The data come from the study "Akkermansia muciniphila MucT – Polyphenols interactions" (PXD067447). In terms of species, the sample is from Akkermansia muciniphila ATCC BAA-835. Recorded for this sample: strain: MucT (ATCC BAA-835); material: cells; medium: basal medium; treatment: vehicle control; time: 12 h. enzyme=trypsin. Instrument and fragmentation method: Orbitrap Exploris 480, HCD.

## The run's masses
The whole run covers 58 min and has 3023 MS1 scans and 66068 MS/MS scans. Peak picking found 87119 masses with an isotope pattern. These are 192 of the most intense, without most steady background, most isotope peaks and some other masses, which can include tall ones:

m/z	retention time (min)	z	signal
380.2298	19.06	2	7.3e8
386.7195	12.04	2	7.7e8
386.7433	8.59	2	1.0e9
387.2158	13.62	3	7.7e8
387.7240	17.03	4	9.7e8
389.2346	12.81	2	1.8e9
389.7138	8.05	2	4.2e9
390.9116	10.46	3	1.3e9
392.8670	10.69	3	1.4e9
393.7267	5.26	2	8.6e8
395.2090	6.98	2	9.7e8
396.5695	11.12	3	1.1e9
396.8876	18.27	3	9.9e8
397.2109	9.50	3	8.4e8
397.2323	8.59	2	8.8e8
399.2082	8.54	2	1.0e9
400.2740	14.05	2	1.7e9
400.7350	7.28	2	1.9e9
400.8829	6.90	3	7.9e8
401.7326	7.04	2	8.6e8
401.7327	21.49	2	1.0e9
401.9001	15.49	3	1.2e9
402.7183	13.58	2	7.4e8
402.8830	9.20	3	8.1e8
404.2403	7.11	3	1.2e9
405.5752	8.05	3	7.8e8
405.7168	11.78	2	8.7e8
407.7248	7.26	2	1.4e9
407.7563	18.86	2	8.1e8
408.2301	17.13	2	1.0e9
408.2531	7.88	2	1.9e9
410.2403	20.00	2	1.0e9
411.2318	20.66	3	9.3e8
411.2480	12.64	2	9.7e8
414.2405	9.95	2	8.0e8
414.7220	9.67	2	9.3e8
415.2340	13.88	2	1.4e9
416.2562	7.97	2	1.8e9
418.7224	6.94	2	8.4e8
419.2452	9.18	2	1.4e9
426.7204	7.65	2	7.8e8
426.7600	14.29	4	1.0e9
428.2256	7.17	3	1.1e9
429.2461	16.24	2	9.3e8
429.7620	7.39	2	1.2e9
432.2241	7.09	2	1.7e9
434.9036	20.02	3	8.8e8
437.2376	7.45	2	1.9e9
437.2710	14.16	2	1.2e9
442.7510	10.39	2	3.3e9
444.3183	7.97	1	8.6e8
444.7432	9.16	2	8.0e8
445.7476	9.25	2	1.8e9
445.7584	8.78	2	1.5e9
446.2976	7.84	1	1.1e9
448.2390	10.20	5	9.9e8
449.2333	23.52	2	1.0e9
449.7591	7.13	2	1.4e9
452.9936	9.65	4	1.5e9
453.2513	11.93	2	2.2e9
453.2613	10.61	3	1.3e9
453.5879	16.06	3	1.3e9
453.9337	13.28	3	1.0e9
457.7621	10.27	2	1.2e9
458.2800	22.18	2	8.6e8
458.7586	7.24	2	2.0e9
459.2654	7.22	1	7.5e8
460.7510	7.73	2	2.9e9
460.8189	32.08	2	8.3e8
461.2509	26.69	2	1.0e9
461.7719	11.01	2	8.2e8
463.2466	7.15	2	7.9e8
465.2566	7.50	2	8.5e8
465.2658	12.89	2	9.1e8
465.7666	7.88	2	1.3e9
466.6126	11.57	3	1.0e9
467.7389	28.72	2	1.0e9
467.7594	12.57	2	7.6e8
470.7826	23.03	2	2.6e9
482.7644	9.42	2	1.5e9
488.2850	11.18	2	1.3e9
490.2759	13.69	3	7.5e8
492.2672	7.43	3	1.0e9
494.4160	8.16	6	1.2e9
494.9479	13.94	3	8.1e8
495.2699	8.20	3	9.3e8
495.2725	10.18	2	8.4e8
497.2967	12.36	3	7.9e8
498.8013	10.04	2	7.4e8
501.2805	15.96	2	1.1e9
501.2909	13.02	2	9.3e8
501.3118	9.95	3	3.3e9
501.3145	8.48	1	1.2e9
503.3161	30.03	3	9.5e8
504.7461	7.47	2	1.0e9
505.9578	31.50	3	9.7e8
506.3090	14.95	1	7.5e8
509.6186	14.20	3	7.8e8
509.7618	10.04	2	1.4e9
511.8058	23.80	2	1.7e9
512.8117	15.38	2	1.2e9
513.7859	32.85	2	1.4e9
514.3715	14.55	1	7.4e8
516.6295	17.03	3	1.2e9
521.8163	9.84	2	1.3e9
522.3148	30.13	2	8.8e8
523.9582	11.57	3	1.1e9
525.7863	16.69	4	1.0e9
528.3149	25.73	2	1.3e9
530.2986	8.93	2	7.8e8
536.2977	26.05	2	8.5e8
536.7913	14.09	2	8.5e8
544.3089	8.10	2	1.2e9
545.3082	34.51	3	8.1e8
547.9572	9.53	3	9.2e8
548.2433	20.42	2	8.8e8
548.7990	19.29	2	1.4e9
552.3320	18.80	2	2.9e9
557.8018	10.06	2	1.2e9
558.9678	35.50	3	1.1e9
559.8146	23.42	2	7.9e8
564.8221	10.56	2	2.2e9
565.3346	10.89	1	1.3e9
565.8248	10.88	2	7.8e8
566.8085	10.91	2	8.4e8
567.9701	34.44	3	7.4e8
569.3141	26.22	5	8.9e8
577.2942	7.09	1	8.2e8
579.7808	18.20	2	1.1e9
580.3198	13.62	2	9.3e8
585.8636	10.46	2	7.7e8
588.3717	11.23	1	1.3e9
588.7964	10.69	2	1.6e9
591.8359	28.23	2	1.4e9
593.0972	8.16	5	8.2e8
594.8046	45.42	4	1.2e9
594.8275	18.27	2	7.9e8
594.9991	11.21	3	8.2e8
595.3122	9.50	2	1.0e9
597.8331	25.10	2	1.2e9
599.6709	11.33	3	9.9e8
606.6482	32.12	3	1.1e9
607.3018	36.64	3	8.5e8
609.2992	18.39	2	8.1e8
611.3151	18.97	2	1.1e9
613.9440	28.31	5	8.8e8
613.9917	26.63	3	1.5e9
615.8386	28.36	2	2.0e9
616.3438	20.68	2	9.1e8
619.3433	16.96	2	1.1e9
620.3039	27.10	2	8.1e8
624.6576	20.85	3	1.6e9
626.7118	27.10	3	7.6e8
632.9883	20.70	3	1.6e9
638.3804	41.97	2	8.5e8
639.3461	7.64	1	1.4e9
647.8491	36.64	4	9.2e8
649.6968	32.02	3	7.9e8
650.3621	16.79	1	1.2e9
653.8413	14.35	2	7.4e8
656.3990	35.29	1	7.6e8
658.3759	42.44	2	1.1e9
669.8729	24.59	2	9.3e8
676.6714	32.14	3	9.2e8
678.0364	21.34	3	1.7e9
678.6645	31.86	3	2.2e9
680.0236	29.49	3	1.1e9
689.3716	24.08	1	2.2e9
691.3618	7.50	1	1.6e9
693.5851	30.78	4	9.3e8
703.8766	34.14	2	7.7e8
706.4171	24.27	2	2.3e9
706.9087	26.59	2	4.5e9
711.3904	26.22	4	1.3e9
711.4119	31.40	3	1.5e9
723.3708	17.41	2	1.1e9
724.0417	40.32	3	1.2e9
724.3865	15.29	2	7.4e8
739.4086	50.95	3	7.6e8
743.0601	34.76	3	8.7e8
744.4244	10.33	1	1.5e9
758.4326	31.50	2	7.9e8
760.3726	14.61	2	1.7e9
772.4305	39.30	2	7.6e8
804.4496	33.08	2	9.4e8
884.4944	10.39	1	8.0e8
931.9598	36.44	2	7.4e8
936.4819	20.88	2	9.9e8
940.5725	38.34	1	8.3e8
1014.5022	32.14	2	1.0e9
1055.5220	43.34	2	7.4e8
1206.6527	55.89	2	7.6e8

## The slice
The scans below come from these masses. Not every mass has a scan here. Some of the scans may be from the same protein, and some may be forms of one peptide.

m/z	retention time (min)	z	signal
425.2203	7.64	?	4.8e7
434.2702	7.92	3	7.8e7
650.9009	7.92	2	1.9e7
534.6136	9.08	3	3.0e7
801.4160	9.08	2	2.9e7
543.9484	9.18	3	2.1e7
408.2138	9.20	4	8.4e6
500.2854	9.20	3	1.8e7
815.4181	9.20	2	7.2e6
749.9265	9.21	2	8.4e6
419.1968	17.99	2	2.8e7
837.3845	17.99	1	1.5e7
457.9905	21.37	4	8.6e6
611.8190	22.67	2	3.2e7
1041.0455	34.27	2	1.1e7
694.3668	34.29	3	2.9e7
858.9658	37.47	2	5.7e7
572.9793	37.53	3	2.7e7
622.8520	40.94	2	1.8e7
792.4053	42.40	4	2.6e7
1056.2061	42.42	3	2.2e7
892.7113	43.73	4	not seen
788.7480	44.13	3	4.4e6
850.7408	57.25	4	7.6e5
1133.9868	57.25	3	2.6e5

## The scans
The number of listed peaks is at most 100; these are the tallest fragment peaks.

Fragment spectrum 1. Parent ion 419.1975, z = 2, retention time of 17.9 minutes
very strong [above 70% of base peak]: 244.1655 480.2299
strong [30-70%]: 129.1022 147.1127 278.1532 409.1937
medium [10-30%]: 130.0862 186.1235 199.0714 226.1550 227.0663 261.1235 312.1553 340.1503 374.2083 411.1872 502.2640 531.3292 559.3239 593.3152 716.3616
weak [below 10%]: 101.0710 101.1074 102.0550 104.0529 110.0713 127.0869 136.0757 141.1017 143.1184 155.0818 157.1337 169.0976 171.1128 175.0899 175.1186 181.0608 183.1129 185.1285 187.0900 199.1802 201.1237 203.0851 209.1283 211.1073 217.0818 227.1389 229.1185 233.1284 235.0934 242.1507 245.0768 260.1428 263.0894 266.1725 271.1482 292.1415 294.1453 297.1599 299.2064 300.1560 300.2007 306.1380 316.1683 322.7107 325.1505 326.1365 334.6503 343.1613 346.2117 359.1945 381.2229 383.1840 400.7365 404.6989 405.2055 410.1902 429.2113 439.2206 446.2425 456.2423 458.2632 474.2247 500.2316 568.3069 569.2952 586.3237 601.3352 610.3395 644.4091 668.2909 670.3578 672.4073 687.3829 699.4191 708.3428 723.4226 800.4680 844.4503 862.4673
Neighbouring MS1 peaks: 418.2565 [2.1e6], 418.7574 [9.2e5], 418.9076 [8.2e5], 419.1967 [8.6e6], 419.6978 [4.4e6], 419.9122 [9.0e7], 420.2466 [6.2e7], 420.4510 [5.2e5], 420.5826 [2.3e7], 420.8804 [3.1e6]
Top hit: EDIAMMK
How sure: 99%
From: Carboxyl-terminal protease (Amuc_1631, B2UM07)
Marked peaks:
immonium K	101.1074
a(1)	102.0550
immonium M	104.0529
y(1)-H2O	129.1022
y(1)-NH3	130.0862
y(1)	147.1127
a(2)	217.0818
b(2)-H2O	227.0663
b(2)	245.0768
y(2)-H2O	260.1428
y(2)-NH3	261.1235
y(2)	278.1532
y(5)++	297.1599
internal-DIA	300.1560
internal-IAM	316.1683
b(3)-H2O	340.1503
y(3)	409.1937
prec-H2O++	410.1902
b(4)-H2O	411.1872
y(4)	480.2299
y(5)	593.3152
y(6)	708.3428
Likely co-fragmented peptide: IGKPYIQVDPK [z=3] - b(2) 171.1128, y(2) 244.1655, b(3) 299.2064, y(3) 359.1945, y(4) 458.2632, b(5) 559.3239, y(5) 586.3237, b(6) 672.4073, b(7) 800.4680, y(7) 862.4673

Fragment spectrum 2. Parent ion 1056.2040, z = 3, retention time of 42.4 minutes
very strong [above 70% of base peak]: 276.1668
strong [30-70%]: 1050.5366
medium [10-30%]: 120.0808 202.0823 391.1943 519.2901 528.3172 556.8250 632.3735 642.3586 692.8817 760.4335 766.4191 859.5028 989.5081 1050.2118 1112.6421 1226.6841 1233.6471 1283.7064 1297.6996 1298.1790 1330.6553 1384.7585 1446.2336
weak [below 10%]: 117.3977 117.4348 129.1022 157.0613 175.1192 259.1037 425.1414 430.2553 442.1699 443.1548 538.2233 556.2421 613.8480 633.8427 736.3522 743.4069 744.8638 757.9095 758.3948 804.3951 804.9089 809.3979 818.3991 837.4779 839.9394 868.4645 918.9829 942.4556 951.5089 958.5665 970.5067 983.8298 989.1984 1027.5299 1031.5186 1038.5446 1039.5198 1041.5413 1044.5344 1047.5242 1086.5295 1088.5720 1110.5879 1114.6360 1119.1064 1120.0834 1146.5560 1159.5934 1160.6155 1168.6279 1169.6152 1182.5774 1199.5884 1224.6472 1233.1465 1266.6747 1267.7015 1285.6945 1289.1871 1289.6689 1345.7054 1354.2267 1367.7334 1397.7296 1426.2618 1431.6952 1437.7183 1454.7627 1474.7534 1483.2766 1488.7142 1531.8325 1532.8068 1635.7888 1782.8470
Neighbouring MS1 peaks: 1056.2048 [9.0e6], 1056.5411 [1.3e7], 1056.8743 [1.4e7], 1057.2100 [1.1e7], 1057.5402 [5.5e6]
Top hit: SNGGGSLEEVRLMTGFFTGNGPVVQIKDTR
How sure: 99%
From: Carboxyl-terminal protease (Amuc_1631, B2UM07)
Marked peaks:
immonium F	120.0808
y(1)	175.1192
b(2)	202.0823
b(3)	259.1037
y(2)	276.1668
y(3)	391.1943
y(7)++	430.2553
b(6)-H2O	442.1699
b(6)-NH3	443.1548
y(4)	519.2901
y(9)++	528.3172
b(7)-NH3	556.2421
y(10)++	556.8250
y(11)++	613.8480
y(5)	632.3735
y(12)-NH3++	633.8427
y(12)++	642.3586
y(13)++	692.8817
b(15)-NH3++	736.3522
y(6)-NH3	743.4069
b(15)++	744.8638
y(14)-NH3++	757.9095
y(6)	760.4335
y(14)++	766.4191
b(16)-H2O++	809.3979
b(16)++	818.3991
y(15)++	839.9394
y(7)	859.5028
y(16)++	868.4645
y(17)++	918.9829
b(18)++	942.4556
y(8)	958.5665
prec-H2O+++	1050.2118
prec-NH3+++	1050.5366
b(11)	1086.5295
y(20)-NH3++	1110.5879
y(10)	1112.6421
y(20)++	1119.1064
y(21)++	1168.6279
b(12)-NH3	1182.5774
b(12)	1199.5884
y(22)-NH3++	1224.6472
y(11)	1226.6841
y(22)++	1233.1465
y(22)++ 13C	1233.6471
y(12)-NH3	1266.6747
y(12)	1283.7064
b(13)	1330.6553
y(24)-NH3++	1345.7054
y(24)++	1354.2267
y(13)-NH3	1367.7334
y(13)	1384.7585
y(25)++	1397.7296
y(26)++	1426.2618
b(14)	1431.6952
b(28)-NH3++	1437.7183
b(28)++	1446.2336
y(27)++	1454.7627
y(28)-NH3++	1474.7534
y(28)++	1483.2766
b(15)	1488.7142
y(14)	1531.8325
b(16)	1635.7888
b(17)	1782.8470

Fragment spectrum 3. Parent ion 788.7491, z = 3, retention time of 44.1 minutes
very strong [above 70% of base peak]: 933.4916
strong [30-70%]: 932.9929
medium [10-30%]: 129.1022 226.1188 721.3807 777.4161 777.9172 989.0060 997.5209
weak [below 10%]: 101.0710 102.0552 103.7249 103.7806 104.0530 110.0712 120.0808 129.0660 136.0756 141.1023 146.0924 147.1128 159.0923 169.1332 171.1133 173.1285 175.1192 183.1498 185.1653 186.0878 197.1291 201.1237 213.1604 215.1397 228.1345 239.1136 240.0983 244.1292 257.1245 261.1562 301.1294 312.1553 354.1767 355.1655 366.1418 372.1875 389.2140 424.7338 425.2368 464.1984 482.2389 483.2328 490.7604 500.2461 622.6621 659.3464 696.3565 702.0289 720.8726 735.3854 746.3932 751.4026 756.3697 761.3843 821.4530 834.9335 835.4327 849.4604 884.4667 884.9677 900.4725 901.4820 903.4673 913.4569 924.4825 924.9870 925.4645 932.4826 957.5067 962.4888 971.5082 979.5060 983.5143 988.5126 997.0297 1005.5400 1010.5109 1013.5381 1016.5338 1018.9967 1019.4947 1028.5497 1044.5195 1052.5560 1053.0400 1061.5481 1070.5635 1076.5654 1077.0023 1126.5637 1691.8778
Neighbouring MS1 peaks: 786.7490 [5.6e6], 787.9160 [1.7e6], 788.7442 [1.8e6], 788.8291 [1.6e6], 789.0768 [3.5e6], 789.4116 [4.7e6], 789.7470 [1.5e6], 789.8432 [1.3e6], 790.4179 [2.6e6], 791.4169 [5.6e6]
Top hit: GSVQQPVDIGQYLPFFAARDR
How sure: 90%
From: Carboxyl-terminal protease (Amuc_1631, B2UM07)
Marked peaks:
immonium Q	101.0710
immonium F	120.0808
immonium Y	136.0756
y(1)	175.1192
b(3)-H2O	226.1188
b(3)	244.1292
internal-PVD	312.1553
b(4)-H2O	354.1767
b(4)-NH3	355.1655
b(4)	372.1875
internal-PVDI	425.2368
b(5)-H2O	482.2389
b(5)	500.2461
b(7)	696.3565
y(12)++	720.8726
y(6)	735.3854
y(13)++	777.4161
y(13)++ 13C	777.9172
y(14)++	834.9335
y(15)++	884.4667
y(15)++ 13C	884.9677
b(9)	924.4825
y(16)++	932.9929
y(8)-NH3	962.4888
y(8)	979.5060
y(17)-NH3++	988.5126
y(17)-NH3++ 13C	989.0060
y(17)++	997.0297

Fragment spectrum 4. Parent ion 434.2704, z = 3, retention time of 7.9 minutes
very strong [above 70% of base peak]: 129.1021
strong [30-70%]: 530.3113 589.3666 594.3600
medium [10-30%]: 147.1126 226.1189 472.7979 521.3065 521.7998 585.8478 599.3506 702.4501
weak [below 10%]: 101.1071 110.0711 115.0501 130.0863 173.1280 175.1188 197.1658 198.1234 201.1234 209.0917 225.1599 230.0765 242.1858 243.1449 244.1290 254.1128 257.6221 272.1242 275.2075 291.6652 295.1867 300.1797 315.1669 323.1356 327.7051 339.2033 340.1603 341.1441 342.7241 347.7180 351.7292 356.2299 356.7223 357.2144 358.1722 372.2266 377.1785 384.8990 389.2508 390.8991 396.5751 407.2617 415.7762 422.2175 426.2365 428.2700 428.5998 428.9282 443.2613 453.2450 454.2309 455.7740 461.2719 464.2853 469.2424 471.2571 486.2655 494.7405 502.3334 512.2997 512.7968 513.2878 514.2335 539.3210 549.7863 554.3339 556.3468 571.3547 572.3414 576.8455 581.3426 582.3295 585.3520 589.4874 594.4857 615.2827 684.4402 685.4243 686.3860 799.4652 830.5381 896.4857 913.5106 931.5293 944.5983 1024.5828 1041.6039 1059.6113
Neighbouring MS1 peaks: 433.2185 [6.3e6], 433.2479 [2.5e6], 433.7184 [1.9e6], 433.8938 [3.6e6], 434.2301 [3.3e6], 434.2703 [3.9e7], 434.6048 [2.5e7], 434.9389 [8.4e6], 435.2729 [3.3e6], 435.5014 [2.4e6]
Top hit: IKDNKLSLNKK
How sure: 99%
From: Carboxyl-terminal protease (Amuc_1631, B2UM07)
Marked peaks:
immonium K	101.1071
y(1)-H2O	129.1021
y(1)-NH3	130.0863
y(1)	147.1126
internal-LS-CO	173.1280
internal-LS	201.1234
b(2)-NH3	225.1599
internal-DN	230.0765
b(2)	242.1858
internal-NK	243.1449
internal-KD	244.1290
y(2)	275.2075
b(5)-NH3++	291.6652
y(5)++	295.1867
b(5)++	300.1797
internal-SLN	315.1669
b(3)-H2O	339.2033
y(6)-H2O++	342.7241
b(6)-H2O++	347.7180
y(6)++	351.7292
internal-NKL	356.2299
b(6)++	356.7223
b(3)	357.2144
internal-KDN	358.1722
y(3)-NH3	372.2266
y(3)	389.2508
y(10)+++	396.5751
y(7)-NH3++	407.2617
y(7)++	415.7762
prec-H2O+++	428.2700
a(4)	443.2613
b(4)-H2O	453.2450
b(4)-NH3	454.2309
y(8)-NH3++	464.2853
b(4)	471.2571
y(8)++	472.7979
internal-KDNK	486.2655
y(4)	502.3334
y(9)-H2O++	521.3065
y(9)-NH3++	521.7998
y(9)++	530.3113
y(5)-H2O	571.3547
y(5)-NH3	572.3414
b(5)-H2O	581.3426
b(5)-NH3	582.3295
y(10)-H2O++	585.3520
y(10)-NH3++	585.8478
y(5)	589.3666
y(10)++	594.3600
b(5)	599.3506
y(6)-H2O	684.4402
y(6)-NH3	685.4243
y(6)	702.4501
b(7)	799.4652
y(7)	830.5381
y(9)-H2O	1041.6039
y(9)	1059.6113

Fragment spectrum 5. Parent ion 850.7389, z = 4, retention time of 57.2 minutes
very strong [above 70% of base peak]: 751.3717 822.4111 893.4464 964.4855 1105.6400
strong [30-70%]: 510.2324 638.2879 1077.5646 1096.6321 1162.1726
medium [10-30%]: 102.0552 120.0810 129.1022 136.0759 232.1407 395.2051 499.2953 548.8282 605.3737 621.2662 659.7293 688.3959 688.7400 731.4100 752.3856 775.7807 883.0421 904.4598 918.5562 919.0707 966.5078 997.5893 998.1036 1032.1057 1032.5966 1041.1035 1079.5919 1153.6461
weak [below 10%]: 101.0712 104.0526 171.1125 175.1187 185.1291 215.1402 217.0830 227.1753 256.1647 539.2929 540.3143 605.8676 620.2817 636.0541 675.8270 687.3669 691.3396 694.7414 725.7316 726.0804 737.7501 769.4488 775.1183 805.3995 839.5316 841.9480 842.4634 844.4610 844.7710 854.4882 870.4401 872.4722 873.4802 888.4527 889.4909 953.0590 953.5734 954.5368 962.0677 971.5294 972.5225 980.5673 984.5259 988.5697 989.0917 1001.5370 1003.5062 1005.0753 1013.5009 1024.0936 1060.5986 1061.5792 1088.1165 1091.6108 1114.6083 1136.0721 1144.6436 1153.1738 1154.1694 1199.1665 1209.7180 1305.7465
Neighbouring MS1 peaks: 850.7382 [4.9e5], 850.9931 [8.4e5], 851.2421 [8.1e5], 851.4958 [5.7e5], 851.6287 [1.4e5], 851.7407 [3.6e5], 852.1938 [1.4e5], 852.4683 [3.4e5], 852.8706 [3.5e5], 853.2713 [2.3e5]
Top hit: QKLFNGPIVVLINKLSASASEILAAALQDYGR
How sure: 90%
From: Carboxyl-terminal protease (Amuc_1631, B2UM07)
Marked peaks:
a(1)	101.0712
immonium E	102.0552
b(2)-H2O++	120.0810
immonium Y	136.0759
y(1)	175.1187
internal-LA	185.1291
internal-SE	217.0830
internal-LI	227.1753
y(2)	232.1407
internal-LAA	256.1647
y(3)	395.2051
b(9)++	499.2953
y(4)	510.2324
y(10)++	539.2929
b(10)-NH3++	540.3143
b(10)++	548.8282
b(11)++	605.3737
y(5)-H2O	620.2817
y(5)-NH3	621.2662
y(5)	638.2879
y(6)	751.3717
b(22)+++	775.1183
y(7)-NH3	805.3995
y(7)	822.4111
b(15)++	839.5316
b(16)++	883.0421
y(8)	893.4464
b(17)++	918.5562
b(18)-H2O++	953.0590
b(18)-NH3++	953.5734
b(18)++	962.0677
y(9)	964.4855
b(9)-NH3	980.5673
b(19)-NH3++	989.0917
b(9)	997.5893
b(20)-H2O++	1032.1057
b(20)-NH3++	1032.5966
b(20)++	1041.1035
y(10)	1077.5646
b(10)	1096.6321
b(21)++	1105.6400
b(22)-H2O++	1153.1738
b(22)-NH3++	1153.6461
b(22)++	1162.1726
b(11)	1209.7180

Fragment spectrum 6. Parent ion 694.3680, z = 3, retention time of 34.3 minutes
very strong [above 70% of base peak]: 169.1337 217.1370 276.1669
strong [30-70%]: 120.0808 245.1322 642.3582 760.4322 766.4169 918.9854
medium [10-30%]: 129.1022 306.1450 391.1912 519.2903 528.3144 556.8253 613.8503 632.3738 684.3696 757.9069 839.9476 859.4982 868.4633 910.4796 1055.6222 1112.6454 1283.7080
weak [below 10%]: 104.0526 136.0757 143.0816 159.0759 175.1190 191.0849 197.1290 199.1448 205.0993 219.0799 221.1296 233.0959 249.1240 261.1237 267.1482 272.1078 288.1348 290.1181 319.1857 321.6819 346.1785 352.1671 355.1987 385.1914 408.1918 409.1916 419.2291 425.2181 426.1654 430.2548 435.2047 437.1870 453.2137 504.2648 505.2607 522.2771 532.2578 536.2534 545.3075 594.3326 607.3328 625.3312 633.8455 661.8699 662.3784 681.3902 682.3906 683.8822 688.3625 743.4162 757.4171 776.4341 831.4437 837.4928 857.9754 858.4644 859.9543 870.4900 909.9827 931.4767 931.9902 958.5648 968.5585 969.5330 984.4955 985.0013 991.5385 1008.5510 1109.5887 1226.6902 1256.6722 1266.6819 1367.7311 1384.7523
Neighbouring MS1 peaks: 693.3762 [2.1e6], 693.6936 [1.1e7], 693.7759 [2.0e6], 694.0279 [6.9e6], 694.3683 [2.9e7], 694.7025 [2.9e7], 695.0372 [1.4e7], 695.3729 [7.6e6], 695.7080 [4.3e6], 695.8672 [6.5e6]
Against scan 2, the neutral mass is about 1085.51 Da lighter. Shared peaks include that scan's y(11)++, y(12), y(12)++, y(13), y(14)++, y(15)++, y(16)++ and y(17)++. Shifted by that mass: scan 2's b(14) to 346.1785 (b(3) here).
Top hit: LMTGFFTGNGPVVQIKDTR
How sure: 99%
From: Carboxyl-terminal protease (Amuc_1631, B2UM07)
Marked peaks:
immonium M	104.0526
immonium F	120.0808
internal-TG	159.0759
internal-PV-CO	169.1337
y(1)	175.1190
internal-PV	197.1290
internal-VV	199.1448
internal-GF	205.0993
a(2)	217.1370
internal-FT-CO	221.1296
internal-MT	233.0959
b(2)	245.1322
internal-FT	249.1240
internal-MTG-H2O	272.1078
y(2)	276.1669
internal-TGF-H2O	288.1348
internal-MTG	290.1181
internal-TGF	306.1450
b(3)	346.1785
internal-GFF	352.1671
b(4)-H2O	385.1914
y(3)	391.1912
y(7)++	430.2548
internal-MTGF	437.1870
internal-TGFF	453.2137
y(4)	519.2903
y(9)++	528.3144
b(5)-H2O	532.2578
y(10)++	556.8253
y(11)++	613.8503
y(5)	632.3738
y(12)-NH3++	633.8455
y(12)++	642.3582
y(13)-H2O++	683.8822
y(13)-NH3++	684.3696
prec-H2O+++	688.3625
y(14)-H2O++	757.4171
y(14)-NH3++	757.9069
y(6)	760.4322
y(14)++	766.4169
y(15)-NH3++	831.4437
y(15)++	839.9476
y(7)	859.4982
y(16)-NH3++	859.9543
y(16)++	868.4633
y(17)-H2O++	909.9827
y(17)-NH3++	910.4796
y(17)++	918.9854
y(8)	958.5648
y(18)++	984.4955
y(18)++ 13C	985.0013
y(9)	1055.6222
y(10)	1112.6454
y(11)	1226.6902
y(12)-NH3	1266.6819
y(12)	1283.7080
y(13)-NH3	1367.7311
y(13)	1384.7523

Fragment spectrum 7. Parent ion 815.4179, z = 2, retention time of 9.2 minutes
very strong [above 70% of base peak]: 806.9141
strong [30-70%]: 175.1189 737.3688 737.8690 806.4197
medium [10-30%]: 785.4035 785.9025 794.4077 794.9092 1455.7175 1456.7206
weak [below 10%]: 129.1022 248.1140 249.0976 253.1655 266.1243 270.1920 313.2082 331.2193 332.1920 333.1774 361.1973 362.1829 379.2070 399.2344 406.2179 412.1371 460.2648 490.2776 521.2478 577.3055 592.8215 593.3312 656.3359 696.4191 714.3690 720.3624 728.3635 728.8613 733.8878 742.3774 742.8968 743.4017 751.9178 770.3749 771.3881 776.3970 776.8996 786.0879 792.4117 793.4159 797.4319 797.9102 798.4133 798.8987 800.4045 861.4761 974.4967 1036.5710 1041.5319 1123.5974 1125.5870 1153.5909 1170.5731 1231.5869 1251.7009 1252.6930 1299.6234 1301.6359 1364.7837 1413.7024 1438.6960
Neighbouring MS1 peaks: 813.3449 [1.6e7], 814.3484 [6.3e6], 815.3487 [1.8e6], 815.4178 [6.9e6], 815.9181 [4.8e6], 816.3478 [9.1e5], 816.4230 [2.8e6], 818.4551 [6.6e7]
Top hit: IREQENSALEERR
How sure: 99%
From: Carboxyl-terminal protease (Amuc_1631, B2UM07)
Marked peaks:
y(1)	175.1189
b(2)-NH3	253.1655
b(2)	270.1920
y(2)-H2O	313.2082
y(2)	331.2193
b(3)	399.2344
y(3)	460.2648
b(5)	656.3359
b(12)++	728.3635
b(12)++ 13C	728.8613
b(6)	770.3749
prec-H2O++	806.4197
y(8)	974.4967
b(9)	1041.5319
b(10)	1170.5731
b(11)	1299.6234
b(12)-NH3	1438.6960
b(12)	1455.7175
b(12) 13C	1456.7206
Likely co-fragmented peptide: QHLKSPWGHVKGQK [z=2] - b(2) 266.1243, y(3) 332.1920, b(3) 379.2070, y(6) 696.4191, y(9) 1036.5710, y(10) 1123.5974, y(11) 1251.7009, y(12) 1364.7837

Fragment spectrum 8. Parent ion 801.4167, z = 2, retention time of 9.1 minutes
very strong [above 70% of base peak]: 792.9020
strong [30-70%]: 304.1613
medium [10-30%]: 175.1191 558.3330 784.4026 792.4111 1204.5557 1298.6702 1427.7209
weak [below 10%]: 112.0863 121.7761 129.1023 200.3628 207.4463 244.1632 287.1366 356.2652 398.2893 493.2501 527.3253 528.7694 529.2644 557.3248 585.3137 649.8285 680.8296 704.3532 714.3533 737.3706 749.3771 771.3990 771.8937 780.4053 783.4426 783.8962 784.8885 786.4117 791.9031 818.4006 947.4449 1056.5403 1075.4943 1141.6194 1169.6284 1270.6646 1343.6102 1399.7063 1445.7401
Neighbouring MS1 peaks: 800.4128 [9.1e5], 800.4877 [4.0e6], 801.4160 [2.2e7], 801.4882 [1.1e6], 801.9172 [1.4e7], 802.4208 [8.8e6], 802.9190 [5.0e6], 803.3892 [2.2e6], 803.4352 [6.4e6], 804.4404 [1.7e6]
Top hit: KIREQENSALEER
How sure: 99%
From: Carboxyl-terminal protease (Amuc_1631, B2UM07)
Marked peaks:
immonium R-NH3	112.0863
y(1)	175.1191
y(2)-NH3	287.1366
y(2)	304.1613
b(3)	398.2893
b(8)++	493.2501
b(4)	527.3253
b(9)++	528.7694
y(4)-NH3	529.2644
b(10)++	585.3137
b(11)++	649.8285
y(11)++	680.8296
y(6)	704.3532
b(12)++	714.3533
y(12)++	737.3706
prec-H2O++	792.4111
prec-NH3++	792.9020
y(7)	818.4006
y(8)	947.4449
b(9)	1056.5403
y(9)	1075.4943
b(10)	1169.6284
y(10)	1204.5557
b(11)	1298.6702
y(11)-NH3	1343.6102
b(12)	1427.7209

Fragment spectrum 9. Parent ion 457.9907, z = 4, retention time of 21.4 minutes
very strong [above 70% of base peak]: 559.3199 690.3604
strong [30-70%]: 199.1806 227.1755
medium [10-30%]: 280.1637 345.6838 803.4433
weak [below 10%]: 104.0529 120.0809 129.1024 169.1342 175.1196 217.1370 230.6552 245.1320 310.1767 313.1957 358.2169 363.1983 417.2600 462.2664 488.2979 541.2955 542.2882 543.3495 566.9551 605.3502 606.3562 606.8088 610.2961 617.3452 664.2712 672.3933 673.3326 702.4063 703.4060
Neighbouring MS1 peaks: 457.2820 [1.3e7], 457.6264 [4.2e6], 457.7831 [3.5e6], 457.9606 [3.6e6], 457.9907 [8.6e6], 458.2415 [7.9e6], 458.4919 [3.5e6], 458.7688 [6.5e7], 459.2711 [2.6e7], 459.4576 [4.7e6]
Top hit: IRFAEMAREDATKYK
How sure: 90%
From: Carboxyl-terminal protease (Amuc_1631, B2UM07)
Marked peaks:
immonium M	104.0529
immonium F	120.0809
y(1)-H2O	129.1024
y(2)	310.1767
y(6)++	363.1983
b(3)	417.2600
b(4)	488.2979
y(9)++	541.2955
y(10)++	606.8088
b(10)++	610.2961
b(5)	617.3452
Likely co-fragmented peptide: IIMPVSTR [z=2] - y(1) 175.1196, b(2) 227.1755, b(3) 358.2169, y(4) 462.2664, y(5) 559.3199, y(6) 690.3604, y(7) 803.4433

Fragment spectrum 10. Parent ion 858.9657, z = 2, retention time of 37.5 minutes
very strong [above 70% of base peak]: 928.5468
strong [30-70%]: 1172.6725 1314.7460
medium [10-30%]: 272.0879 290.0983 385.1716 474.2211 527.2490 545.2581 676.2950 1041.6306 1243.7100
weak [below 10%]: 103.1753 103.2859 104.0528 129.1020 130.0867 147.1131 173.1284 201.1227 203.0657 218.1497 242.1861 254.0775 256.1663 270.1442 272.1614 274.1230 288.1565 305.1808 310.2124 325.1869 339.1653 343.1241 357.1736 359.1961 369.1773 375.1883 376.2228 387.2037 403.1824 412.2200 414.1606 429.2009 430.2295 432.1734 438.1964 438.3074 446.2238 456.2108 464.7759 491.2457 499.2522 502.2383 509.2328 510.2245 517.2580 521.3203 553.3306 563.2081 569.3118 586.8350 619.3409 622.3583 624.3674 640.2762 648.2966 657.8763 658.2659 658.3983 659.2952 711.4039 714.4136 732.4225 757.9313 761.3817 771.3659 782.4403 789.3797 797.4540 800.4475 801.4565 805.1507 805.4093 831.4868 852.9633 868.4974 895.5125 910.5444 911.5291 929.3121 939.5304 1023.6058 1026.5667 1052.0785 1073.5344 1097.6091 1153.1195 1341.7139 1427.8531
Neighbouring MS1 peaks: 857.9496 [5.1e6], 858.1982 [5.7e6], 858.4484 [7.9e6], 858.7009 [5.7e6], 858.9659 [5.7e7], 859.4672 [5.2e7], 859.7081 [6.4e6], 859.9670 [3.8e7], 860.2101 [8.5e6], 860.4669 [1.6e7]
Top hit: DSSIAAMLPVLKDASAK
How sure: 99%
From: Carboxyl-terminal protease (Amuc_1631, B2UM07)
Marked peaks:
immonium M	104.0528
y(1)-H2O	129.1020
y(1)-NH3	130.0867
y(1)	147.1131
y(2)-NH3	201.1227
b(2)	203.0657
y(2)	218.1497
internal-LK	242.1861
internal-IAA	256.1663
b(3)-H2O	272.0879
internal-SIA	272.1614
internal-AAM	274.1230
y(3)-NH3	288.1565
b(3)	290.0983
y(3)	305.1808
internal-LPV	310.2124
y(4)-NH3	359.1961
a(4)	375.1883
y(4)	376.2228
b(4)-H2O	385.1716
internal-IAAM	387.2037
b(4)	403.1824
internal-PVLK	438.3074
a(5)	446.2238
b(5)-H2O	456.2108
y(9)++	464.7759
b(5)	474.2211
y(5)	491.2457
a(6)	517.2580
y(10)++	521.3203
b(6)-H2O	527.2490
b(6)	545.2581
internal-PVLKD	553.3306
y(11)++	586.8350
y(6)	619.3409
y(12)++	622.3583
internal-PVLKDA	624.3674
y(13)++	657.8763
b(7)	676.2950
y(14)++	714.4136
y(7)	732.4225
y(15)++	757.9313
a(8)	761.3817
b(8)-H2O	771.3659
b(8)	789.3797
y(16)++	801.4565
y(8)	831.4868
y(9)-H2O	910.5444
y(9)-NH3	911.5291
y(9)	928.5468
y(10)-H2O	1023.6058
y(10)	1041.6306
y(11)	1172.6725
y(12)	1243.7100
y(13)	1314.7460
b(13)	1341.7139

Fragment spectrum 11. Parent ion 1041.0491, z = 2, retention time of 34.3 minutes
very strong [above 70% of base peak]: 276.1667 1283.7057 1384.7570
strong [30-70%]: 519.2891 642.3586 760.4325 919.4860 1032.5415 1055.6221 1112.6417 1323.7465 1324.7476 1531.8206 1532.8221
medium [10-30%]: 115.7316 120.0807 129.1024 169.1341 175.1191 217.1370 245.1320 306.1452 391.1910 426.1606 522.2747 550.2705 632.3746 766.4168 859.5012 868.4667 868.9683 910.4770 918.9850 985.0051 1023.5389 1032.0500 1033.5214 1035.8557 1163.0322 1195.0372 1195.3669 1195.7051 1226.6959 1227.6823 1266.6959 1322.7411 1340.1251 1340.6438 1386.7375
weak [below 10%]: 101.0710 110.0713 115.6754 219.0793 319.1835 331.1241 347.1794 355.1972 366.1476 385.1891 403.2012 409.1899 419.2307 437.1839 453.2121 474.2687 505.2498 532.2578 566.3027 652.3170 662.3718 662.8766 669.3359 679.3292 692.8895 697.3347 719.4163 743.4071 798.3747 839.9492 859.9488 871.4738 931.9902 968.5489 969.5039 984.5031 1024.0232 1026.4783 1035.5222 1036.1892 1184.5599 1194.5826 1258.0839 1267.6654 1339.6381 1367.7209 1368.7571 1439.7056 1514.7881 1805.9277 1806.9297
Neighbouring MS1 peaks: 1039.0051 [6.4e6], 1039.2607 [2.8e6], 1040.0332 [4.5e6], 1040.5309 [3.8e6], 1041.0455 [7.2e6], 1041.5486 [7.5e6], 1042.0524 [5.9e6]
Same neutral mass as scan 6, in a different charge state and at about the same time. The peaks in common include that scan's y(12), y(12)++, y(13), y(14)++, y(15)++, y(16)++, y(17)++ and y(18)++.
Top hit: LMTGFFTGNGPVVQIKDTR
How sure: 99%
From: Carboxyl-terminal protease (Amuc_1631, B2UM07)
Marked peaks:
immonium Q	101.0710
immonium F	120.0807
y(1)	175.1191
a(2)	217.1370
b(2)	245.1320
y(2)	276.1667
internal-TGF	306.1452
b(4)-H2O	385.1891
y(3)	391.1910
b(4)	403.2012
internal-MTGF	437.1839
internal-TGFF	453.2121
y(4)	519.2891
a(5)	522.2747
b(5)-H2O	532.2578
b(5)	550.2705
y(5)	632.3746
y(12)++	642.3586
b(6)-H2O	679.3292
b(6)	697.3347
y(6)-NH3	743.4071
y(6)	760.4325
y(14)++	766.4168
y(15)++	839.9492
y(7)	859.5012
y(16)-NH3++	859.9488
y(16)++	868.4667
y(16)++ 13C	868.9683
y(17)-NH3++	910.4770
y(17)++	918.9850
y(17)++ 13C	919.4860
y(18)++	984.5031
y(18)++ 13C	985.0051
b(10)	1026.4783
prec-H2O++	1032.0500
prec-NH3++	1032.5415
y(9)	1055.6221
y(10)	1112.6417
y(11)	1226.6959
y(12)	1283.7057
y(13)-NH3	1367.7209
y(13)	1384.7570
y(14)-NH3	1514.7881
y(14)	1531.8206
y(14) 13C	1532.8221
b(17)	1805.9277
b(17) 13C	1806.9297

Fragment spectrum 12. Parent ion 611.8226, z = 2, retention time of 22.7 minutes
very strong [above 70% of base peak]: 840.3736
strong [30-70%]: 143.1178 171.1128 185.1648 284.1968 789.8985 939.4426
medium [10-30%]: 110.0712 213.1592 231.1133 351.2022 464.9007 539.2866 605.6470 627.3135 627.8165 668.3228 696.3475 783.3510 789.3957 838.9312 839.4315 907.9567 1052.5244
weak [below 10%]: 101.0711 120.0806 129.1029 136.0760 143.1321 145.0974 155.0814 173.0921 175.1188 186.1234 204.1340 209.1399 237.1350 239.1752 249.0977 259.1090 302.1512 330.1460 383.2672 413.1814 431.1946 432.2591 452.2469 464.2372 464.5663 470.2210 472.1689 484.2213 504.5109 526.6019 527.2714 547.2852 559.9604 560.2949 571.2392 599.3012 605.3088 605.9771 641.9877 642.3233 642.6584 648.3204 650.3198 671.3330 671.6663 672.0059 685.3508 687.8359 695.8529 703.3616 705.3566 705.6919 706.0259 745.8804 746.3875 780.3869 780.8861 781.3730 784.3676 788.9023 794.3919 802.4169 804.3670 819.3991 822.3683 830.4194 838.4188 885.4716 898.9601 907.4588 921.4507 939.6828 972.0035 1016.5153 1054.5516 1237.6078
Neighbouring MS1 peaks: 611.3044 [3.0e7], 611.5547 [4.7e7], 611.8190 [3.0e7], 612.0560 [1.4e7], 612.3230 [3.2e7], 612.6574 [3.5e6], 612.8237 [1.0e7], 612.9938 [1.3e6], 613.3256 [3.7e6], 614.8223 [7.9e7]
Top hit: AVIVGDESTFGK
How sure: 99%
From: Carboxyl-terminal protease (Amuc_1631, B2UM07)
Marked peaks:
immonium F	120.0806
y(1)-H2O	129.1029
a(2)	143.1178
b(2)	171.1128
internal-VI-CO	185.1648
y(2)-H2O	186.1234
y(2)	204.1340
internal-VI	213.1592
b(3)	284.1968
y(3)	351.2022
b(4)	383.2672
y(4)	452.2469
y(9)++	470.2210
y(5)	539.2866
y(6)-H2O	650.3198
y(6)	668.3228
y(7)	783.3510
y(8)-H2O	822.3683
y(8)	840.3736
y(9)	939.4426
y(10)	1052.5244

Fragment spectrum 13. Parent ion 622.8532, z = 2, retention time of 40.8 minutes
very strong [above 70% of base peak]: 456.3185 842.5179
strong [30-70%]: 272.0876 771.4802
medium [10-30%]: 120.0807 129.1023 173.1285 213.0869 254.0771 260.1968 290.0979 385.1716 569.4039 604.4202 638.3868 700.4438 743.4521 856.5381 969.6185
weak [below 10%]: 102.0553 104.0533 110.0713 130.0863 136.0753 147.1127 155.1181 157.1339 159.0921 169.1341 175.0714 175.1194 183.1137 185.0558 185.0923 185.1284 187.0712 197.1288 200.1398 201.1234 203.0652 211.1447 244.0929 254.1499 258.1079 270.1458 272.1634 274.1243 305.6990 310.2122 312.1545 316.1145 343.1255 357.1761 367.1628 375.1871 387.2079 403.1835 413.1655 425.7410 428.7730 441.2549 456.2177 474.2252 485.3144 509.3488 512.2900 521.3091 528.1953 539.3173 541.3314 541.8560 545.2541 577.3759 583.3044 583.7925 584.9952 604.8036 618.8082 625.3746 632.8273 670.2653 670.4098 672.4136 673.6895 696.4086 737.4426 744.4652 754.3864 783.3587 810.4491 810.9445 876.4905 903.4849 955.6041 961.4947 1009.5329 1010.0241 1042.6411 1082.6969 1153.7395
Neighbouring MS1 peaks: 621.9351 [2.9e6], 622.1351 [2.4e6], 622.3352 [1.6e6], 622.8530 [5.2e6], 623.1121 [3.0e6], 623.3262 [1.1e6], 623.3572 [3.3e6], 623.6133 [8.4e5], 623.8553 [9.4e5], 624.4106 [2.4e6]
Relative to scan 10, this peptide measures about 472.22 Da lighter. Recurring here: that scan's b(2), b(3), b(4), b(5), b(6) and y(1). Moved by the same mass: scan 10's y(7) to 260.1968 (y(2) here), y(9) to 456.3185 (y(4) here), y(10) to 569.4039 (y(5) here), y(11) to 700.4438 (y(6) here), y(12) to 771.4802 (y(7) here).
Top hit: DSSIAAMLPVLK
How sure: 99%
From: Carboxyl-terminal protease (Amuc_1631, B2UM07)
Marked peaks:
immonium M	104.0533
y(1)-H2O	129.1023
y(1)-NH3	130.0863
y(1)	147.1127
internal-IA-CO	157.1339
internal-SI-CO	173.1285
a(2)	175.0714
internal-SI-H2O	183.1137
b(2)-H2O	185.0558
internal-IA	185.1284
internal-SI	201.1234
b(2)	203.0652
internal-LP	211.1447
internal-SIA-H2O	254.1499
y(2)	260.1968
b(3)-H2O	272.0876
internal-SIA	272.1634
internal-AAM	274.1243
b(3)	290.0979
internal-LPV	310.2122
a(4)	375.1871
b(4)-H2O	385.1716
internal-IAAM	387.2079
b(4)	403.1835
internal-MLPV	441.2549
y(4)	456.3185
b(5)	474.2252
b(6)	545.2541
y(5)	569.4039
y(6)	700.4438
y(7)	771.4802
y(8)	842.5179
y(9)	955.6041
y(10)	1042.6411
Likely co-fragmented peptide: VPDVKVVPDAEDAALLLANVRGVK [z=4] - b(2) 197.1288, b(3) 312.1545, b(5) 539.3173, b(6) 638.3868, y(6) 672.4136, y(7) 743.4521, y(8) 856.5381, y(9) 969.6185, y(11) 1153.7395

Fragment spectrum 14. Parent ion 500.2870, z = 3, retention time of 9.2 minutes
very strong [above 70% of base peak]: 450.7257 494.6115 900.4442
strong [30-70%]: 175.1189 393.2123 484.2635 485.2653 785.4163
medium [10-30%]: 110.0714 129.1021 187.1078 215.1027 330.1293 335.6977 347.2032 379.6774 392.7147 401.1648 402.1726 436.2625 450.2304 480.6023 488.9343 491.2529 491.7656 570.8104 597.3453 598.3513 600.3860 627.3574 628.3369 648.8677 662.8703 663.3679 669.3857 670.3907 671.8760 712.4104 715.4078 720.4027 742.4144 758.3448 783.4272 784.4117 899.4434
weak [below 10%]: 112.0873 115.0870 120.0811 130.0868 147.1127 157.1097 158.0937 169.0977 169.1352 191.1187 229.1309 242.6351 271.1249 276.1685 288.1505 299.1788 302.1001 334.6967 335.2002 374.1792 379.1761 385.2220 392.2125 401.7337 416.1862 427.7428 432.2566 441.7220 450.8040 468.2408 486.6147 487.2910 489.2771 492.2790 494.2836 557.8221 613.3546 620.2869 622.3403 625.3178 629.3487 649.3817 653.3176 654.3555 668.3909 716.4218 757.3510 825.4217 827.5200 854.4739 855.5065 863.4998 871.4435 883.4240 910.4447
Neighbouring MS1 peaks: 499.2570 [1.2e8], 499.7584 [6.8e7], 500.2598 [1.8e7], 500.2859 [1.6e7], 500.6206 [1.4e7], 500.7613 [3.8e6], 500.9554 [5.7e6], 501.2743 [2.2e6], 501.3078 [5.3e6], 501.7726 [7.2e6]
Top hit: RVEKDRDLQIAR
How sure: 99%
From: Carboxyl-terminal protease (Amuc_1631, B2UM07)
Marked peaks:
immonium R-NH3	112.0873
b(2)-NH3++	120.0811
y(1)-H2O	157.1097
y(1)-NH3	158.0937
y(1)	175.1189
y(2)-NH3	229.1309
b(3)	385.2220
y(7)-NH3++	427.7428
y(7)++	436.2625
b(7)-NH3++	441.7220
b(7)++	450.2304
y(8)-NH3++	485.2653
y(4)	487.2910
prec-H2O+++	494.2836
prec-NH3+++	494.6115
y(9)++	557.8221
b(9)++	570.8104
y(5)	600.3860
y(10)++	622.3403
b(10)++	627.3574
b(5)	628.3369
b(11)-NH3++	654.3555
b(11)++	662.8703
y(11)-NH3++	663.3679
y(11)++	671.8760
y(6)	715.4078
y(7)-NH3	854.4739
Likely co-fragmented peptide: VDDALHATR [z=2] - b(2) 215.1027, y(2) 276.1685, b(3) 330.1293, y(3) 347.2032, b(4) 401.1648, y(4) 484.2635, y(5) 597.3453

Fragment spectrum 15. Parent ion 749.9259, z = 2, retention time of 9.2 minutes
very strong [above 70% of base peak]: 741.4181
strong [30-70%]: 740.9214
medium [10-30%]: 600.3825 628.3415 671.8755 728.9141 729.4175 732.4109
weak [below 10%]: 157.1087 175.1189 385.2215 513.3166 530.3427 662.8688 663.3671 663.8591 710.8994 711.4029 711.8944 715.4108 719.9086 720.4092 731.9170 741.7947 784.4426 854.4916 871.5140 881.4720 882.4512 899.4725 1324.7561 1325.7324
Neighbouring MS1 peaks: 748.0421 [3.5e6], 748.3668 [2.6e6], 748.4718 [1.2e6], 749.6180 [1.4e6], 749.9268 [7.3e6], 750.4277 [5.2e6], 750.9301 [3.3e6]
The same neutral mass as scan 14, in a different charge state and at about the same time. The peaks in common include that scan's b(3), b(5), b(11)++, y(1), y(5), y(6) and y(11)++.
Top hit: RVEKDRDLQIAR
How sure: 99%
From: Carboxyl-terminal protease (Amuc_1631, B2UM07)
Marked peaks:
y(1)-H2O	157.1087
y(1)	175.1189
b(3)	385.2215
b(4)	513.3166
y(5)	600.3825
b(5)	628.3415
b(11)++	662.8688
y(11)-NH3++	663.3671
y(11)++	671.8755
y(6)	715.4108
prec-H2O++	740.9214
prec-NH3++	741.4181
b(6)	784.4426
y(7)-NH3	854.4916
y(7)	871.5140
b(7)-NH3	882.4512
b(7)	899.4725
y(11)-NH3	1325.7324

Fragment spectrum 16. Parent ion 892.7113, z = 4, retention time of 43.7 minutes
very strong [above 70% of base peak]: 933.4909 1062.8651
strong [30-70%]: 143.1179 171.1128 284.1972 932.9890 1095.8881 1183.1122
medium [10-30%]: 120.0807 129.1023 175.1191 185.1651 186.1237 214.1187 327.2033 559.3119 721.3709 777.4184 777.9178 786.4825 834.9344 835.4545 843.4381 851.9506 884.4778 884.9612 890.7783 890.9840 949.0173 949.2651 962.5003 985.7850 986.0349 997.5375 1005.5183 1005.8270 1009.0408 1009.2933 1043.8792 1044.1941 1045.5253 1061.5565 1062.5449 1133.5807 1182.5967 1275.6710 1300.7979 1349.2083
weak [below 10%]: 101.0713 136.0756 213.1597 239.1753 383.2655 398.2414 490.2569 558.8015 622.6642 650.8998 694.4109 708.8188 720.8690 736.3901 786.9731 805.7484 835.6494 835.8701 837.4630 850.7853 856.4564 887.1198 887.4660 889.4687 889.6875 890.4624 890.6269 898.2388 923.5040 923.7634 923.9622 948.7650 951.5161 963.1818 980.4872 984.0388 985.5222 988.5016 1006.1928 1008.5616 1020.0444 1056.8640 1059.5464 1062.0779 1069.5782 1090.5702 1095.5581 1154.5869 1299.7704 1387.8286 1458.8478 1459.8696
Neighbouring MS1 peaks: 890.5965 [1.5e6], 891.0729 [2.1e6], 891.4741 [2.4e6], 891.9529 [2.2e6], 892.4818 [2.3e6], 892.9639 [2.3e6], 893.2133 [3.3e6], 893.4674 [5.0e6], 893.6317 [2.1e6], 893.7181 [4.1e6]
Relative to scan 3, the neutral mass is about 1203.59 Da heavier. Shared peaks include that scan's y(1), y(12)++, y(13)++, y(14)++, y(15)++ and y(16)++.
Top hit: AVIVGDESTFGKGSVQQPVDIGQYLPFFAARDR
How sure: 90%
From: Carboxyl-terminal protease (Amuc_1631, B2UM07)
Marked peaks:
immonium Q	101.0713
immonium F	120.0807
immonium Y	136.0756
a(2)	143.1179
b(2)	171.1128
y(1)	175.1191
b(3)	284.1972
b(4)	383.2655
y(8)++	490.2569
y(12)++	720.8690
y(12)++ 13C	721.3709
y(13)++	777.4184
y(13)++ 13C	777.9178
y(14)++	834.9344
b(17)-H2O++	843.4381
y(15)++	884.4778
y(16)++	932.9890
y(16)++ 13C	933.4909
y(8)-NH3	962.5003
y(17)-NH3++	988.5016
y(29)+++	1062.5449
y(30)+++	1095.5581
y(21)++	1182.5967

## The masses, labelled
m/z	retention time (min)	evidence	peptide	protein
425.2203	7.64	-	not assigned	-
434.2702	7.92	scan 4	IKDNKLSLNKK	Carboxyl-terminal protease (B2UM07)
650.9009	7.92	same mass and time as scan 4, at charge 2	IKDNKLSLNKK	Carboxyl-terminal protease (B2UM07)
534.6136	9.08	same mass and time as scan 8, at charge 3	KIREQENSALEER	Carboxyl-terminal protease (B2UM07)
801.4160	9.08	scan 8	KIREQENSALEER	Carboxyl-terminal protease (B2UM07)
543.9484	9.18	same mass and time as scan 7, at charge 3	IREQENSALEERR	Carboxyl-terminal protease (B2UM07)
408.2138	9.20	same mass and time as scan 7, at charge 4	IREQENSALEERR	Carboxyl-terminal protease (B2UM07)
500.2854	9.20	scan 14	RVEKDRDLQIAR	Carboxyl-terminal protease (B2UM07)
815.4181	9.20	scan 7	IREQENSALEERR	Carboxyl-terminal protease (B2UM07)
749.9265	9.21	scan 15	RVEKDRDLQIAR	Carboxyl-terminal protease (B2UM07)
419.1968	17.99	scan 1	EDIAMMK	Carboxyl-terminal protease (B2UM07)
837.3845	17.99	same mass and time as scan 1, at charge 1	EDIAMMK	Carboxyl-terminal protease (B2UM07)
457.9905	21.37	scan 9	IRFAEMAREDATKYK	Carboxyl-terminal protease (B2UM07)
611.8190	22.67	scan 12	AVIVGDESTFGK	Carboxyl-terminal protease (B2UM07)
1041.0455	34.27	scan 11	LMTGFFTGNGPVVQIKDTR	Carboxyl-terminal protease (B2UM07)
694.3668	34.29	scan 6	LMTGFFTGNGPVVQIKDTR	Carboxyl-terminal protease (B2UM07)
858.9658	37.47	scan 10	DSSIAAMLPVLKDASAK	Carboxyl-terminal protease (B2UM07)
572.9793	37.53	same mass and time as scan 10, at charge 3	DSSIAAMLPVLKDASAK	Carboxyl-terminal protease (B2UM07)
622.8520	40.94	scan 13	DSSIAAMLPVLK	Carboxyl-terminal protease (B2UM07)
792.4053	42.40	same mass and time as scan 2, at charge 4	SNGGGSLEEVRLMTGFFTGNGPVVQIKDTR	Carboxyl-terminal protease (B2UM07)
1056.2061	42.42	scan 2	SNGGGSLEEVRLMTGFFTGNGPVVQIKDTR	Carboxyl-terminal protease (B2UM07)
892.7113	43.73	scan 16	AVIVGDESTFGKGSVQQPVDIGQYLPFFAARDR	Carboxyl-terminal protease (B2UM07)
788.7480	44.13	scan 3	GSVQQPVDIGQYLPFFAARDR	Carboxyl-terminal protease (B2UM07)
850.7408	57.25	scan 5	QKLFNGPIVVLINKLSASASEILAAALQDYGR	Carboxyl-terminal protease (B2UM07)
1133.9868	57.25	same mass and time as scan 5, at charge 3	QKLFNGPIVVLINKLSASASEILAAALQDYGR	Carboxyl-terminal protease (B2UM07)

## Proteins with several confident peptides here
- Scans 1, 2, 3, 4, 5, 6, 7, 8, 9, 10, 11, 12, 13, 14, 15 and 16: 14 peptides of Carboxyl-terminal protease (Amuc_1631, B2UM07). These scans cover residues 428-457, 469-533, 595-630, 633-656 and 665-679 of its 748 residues.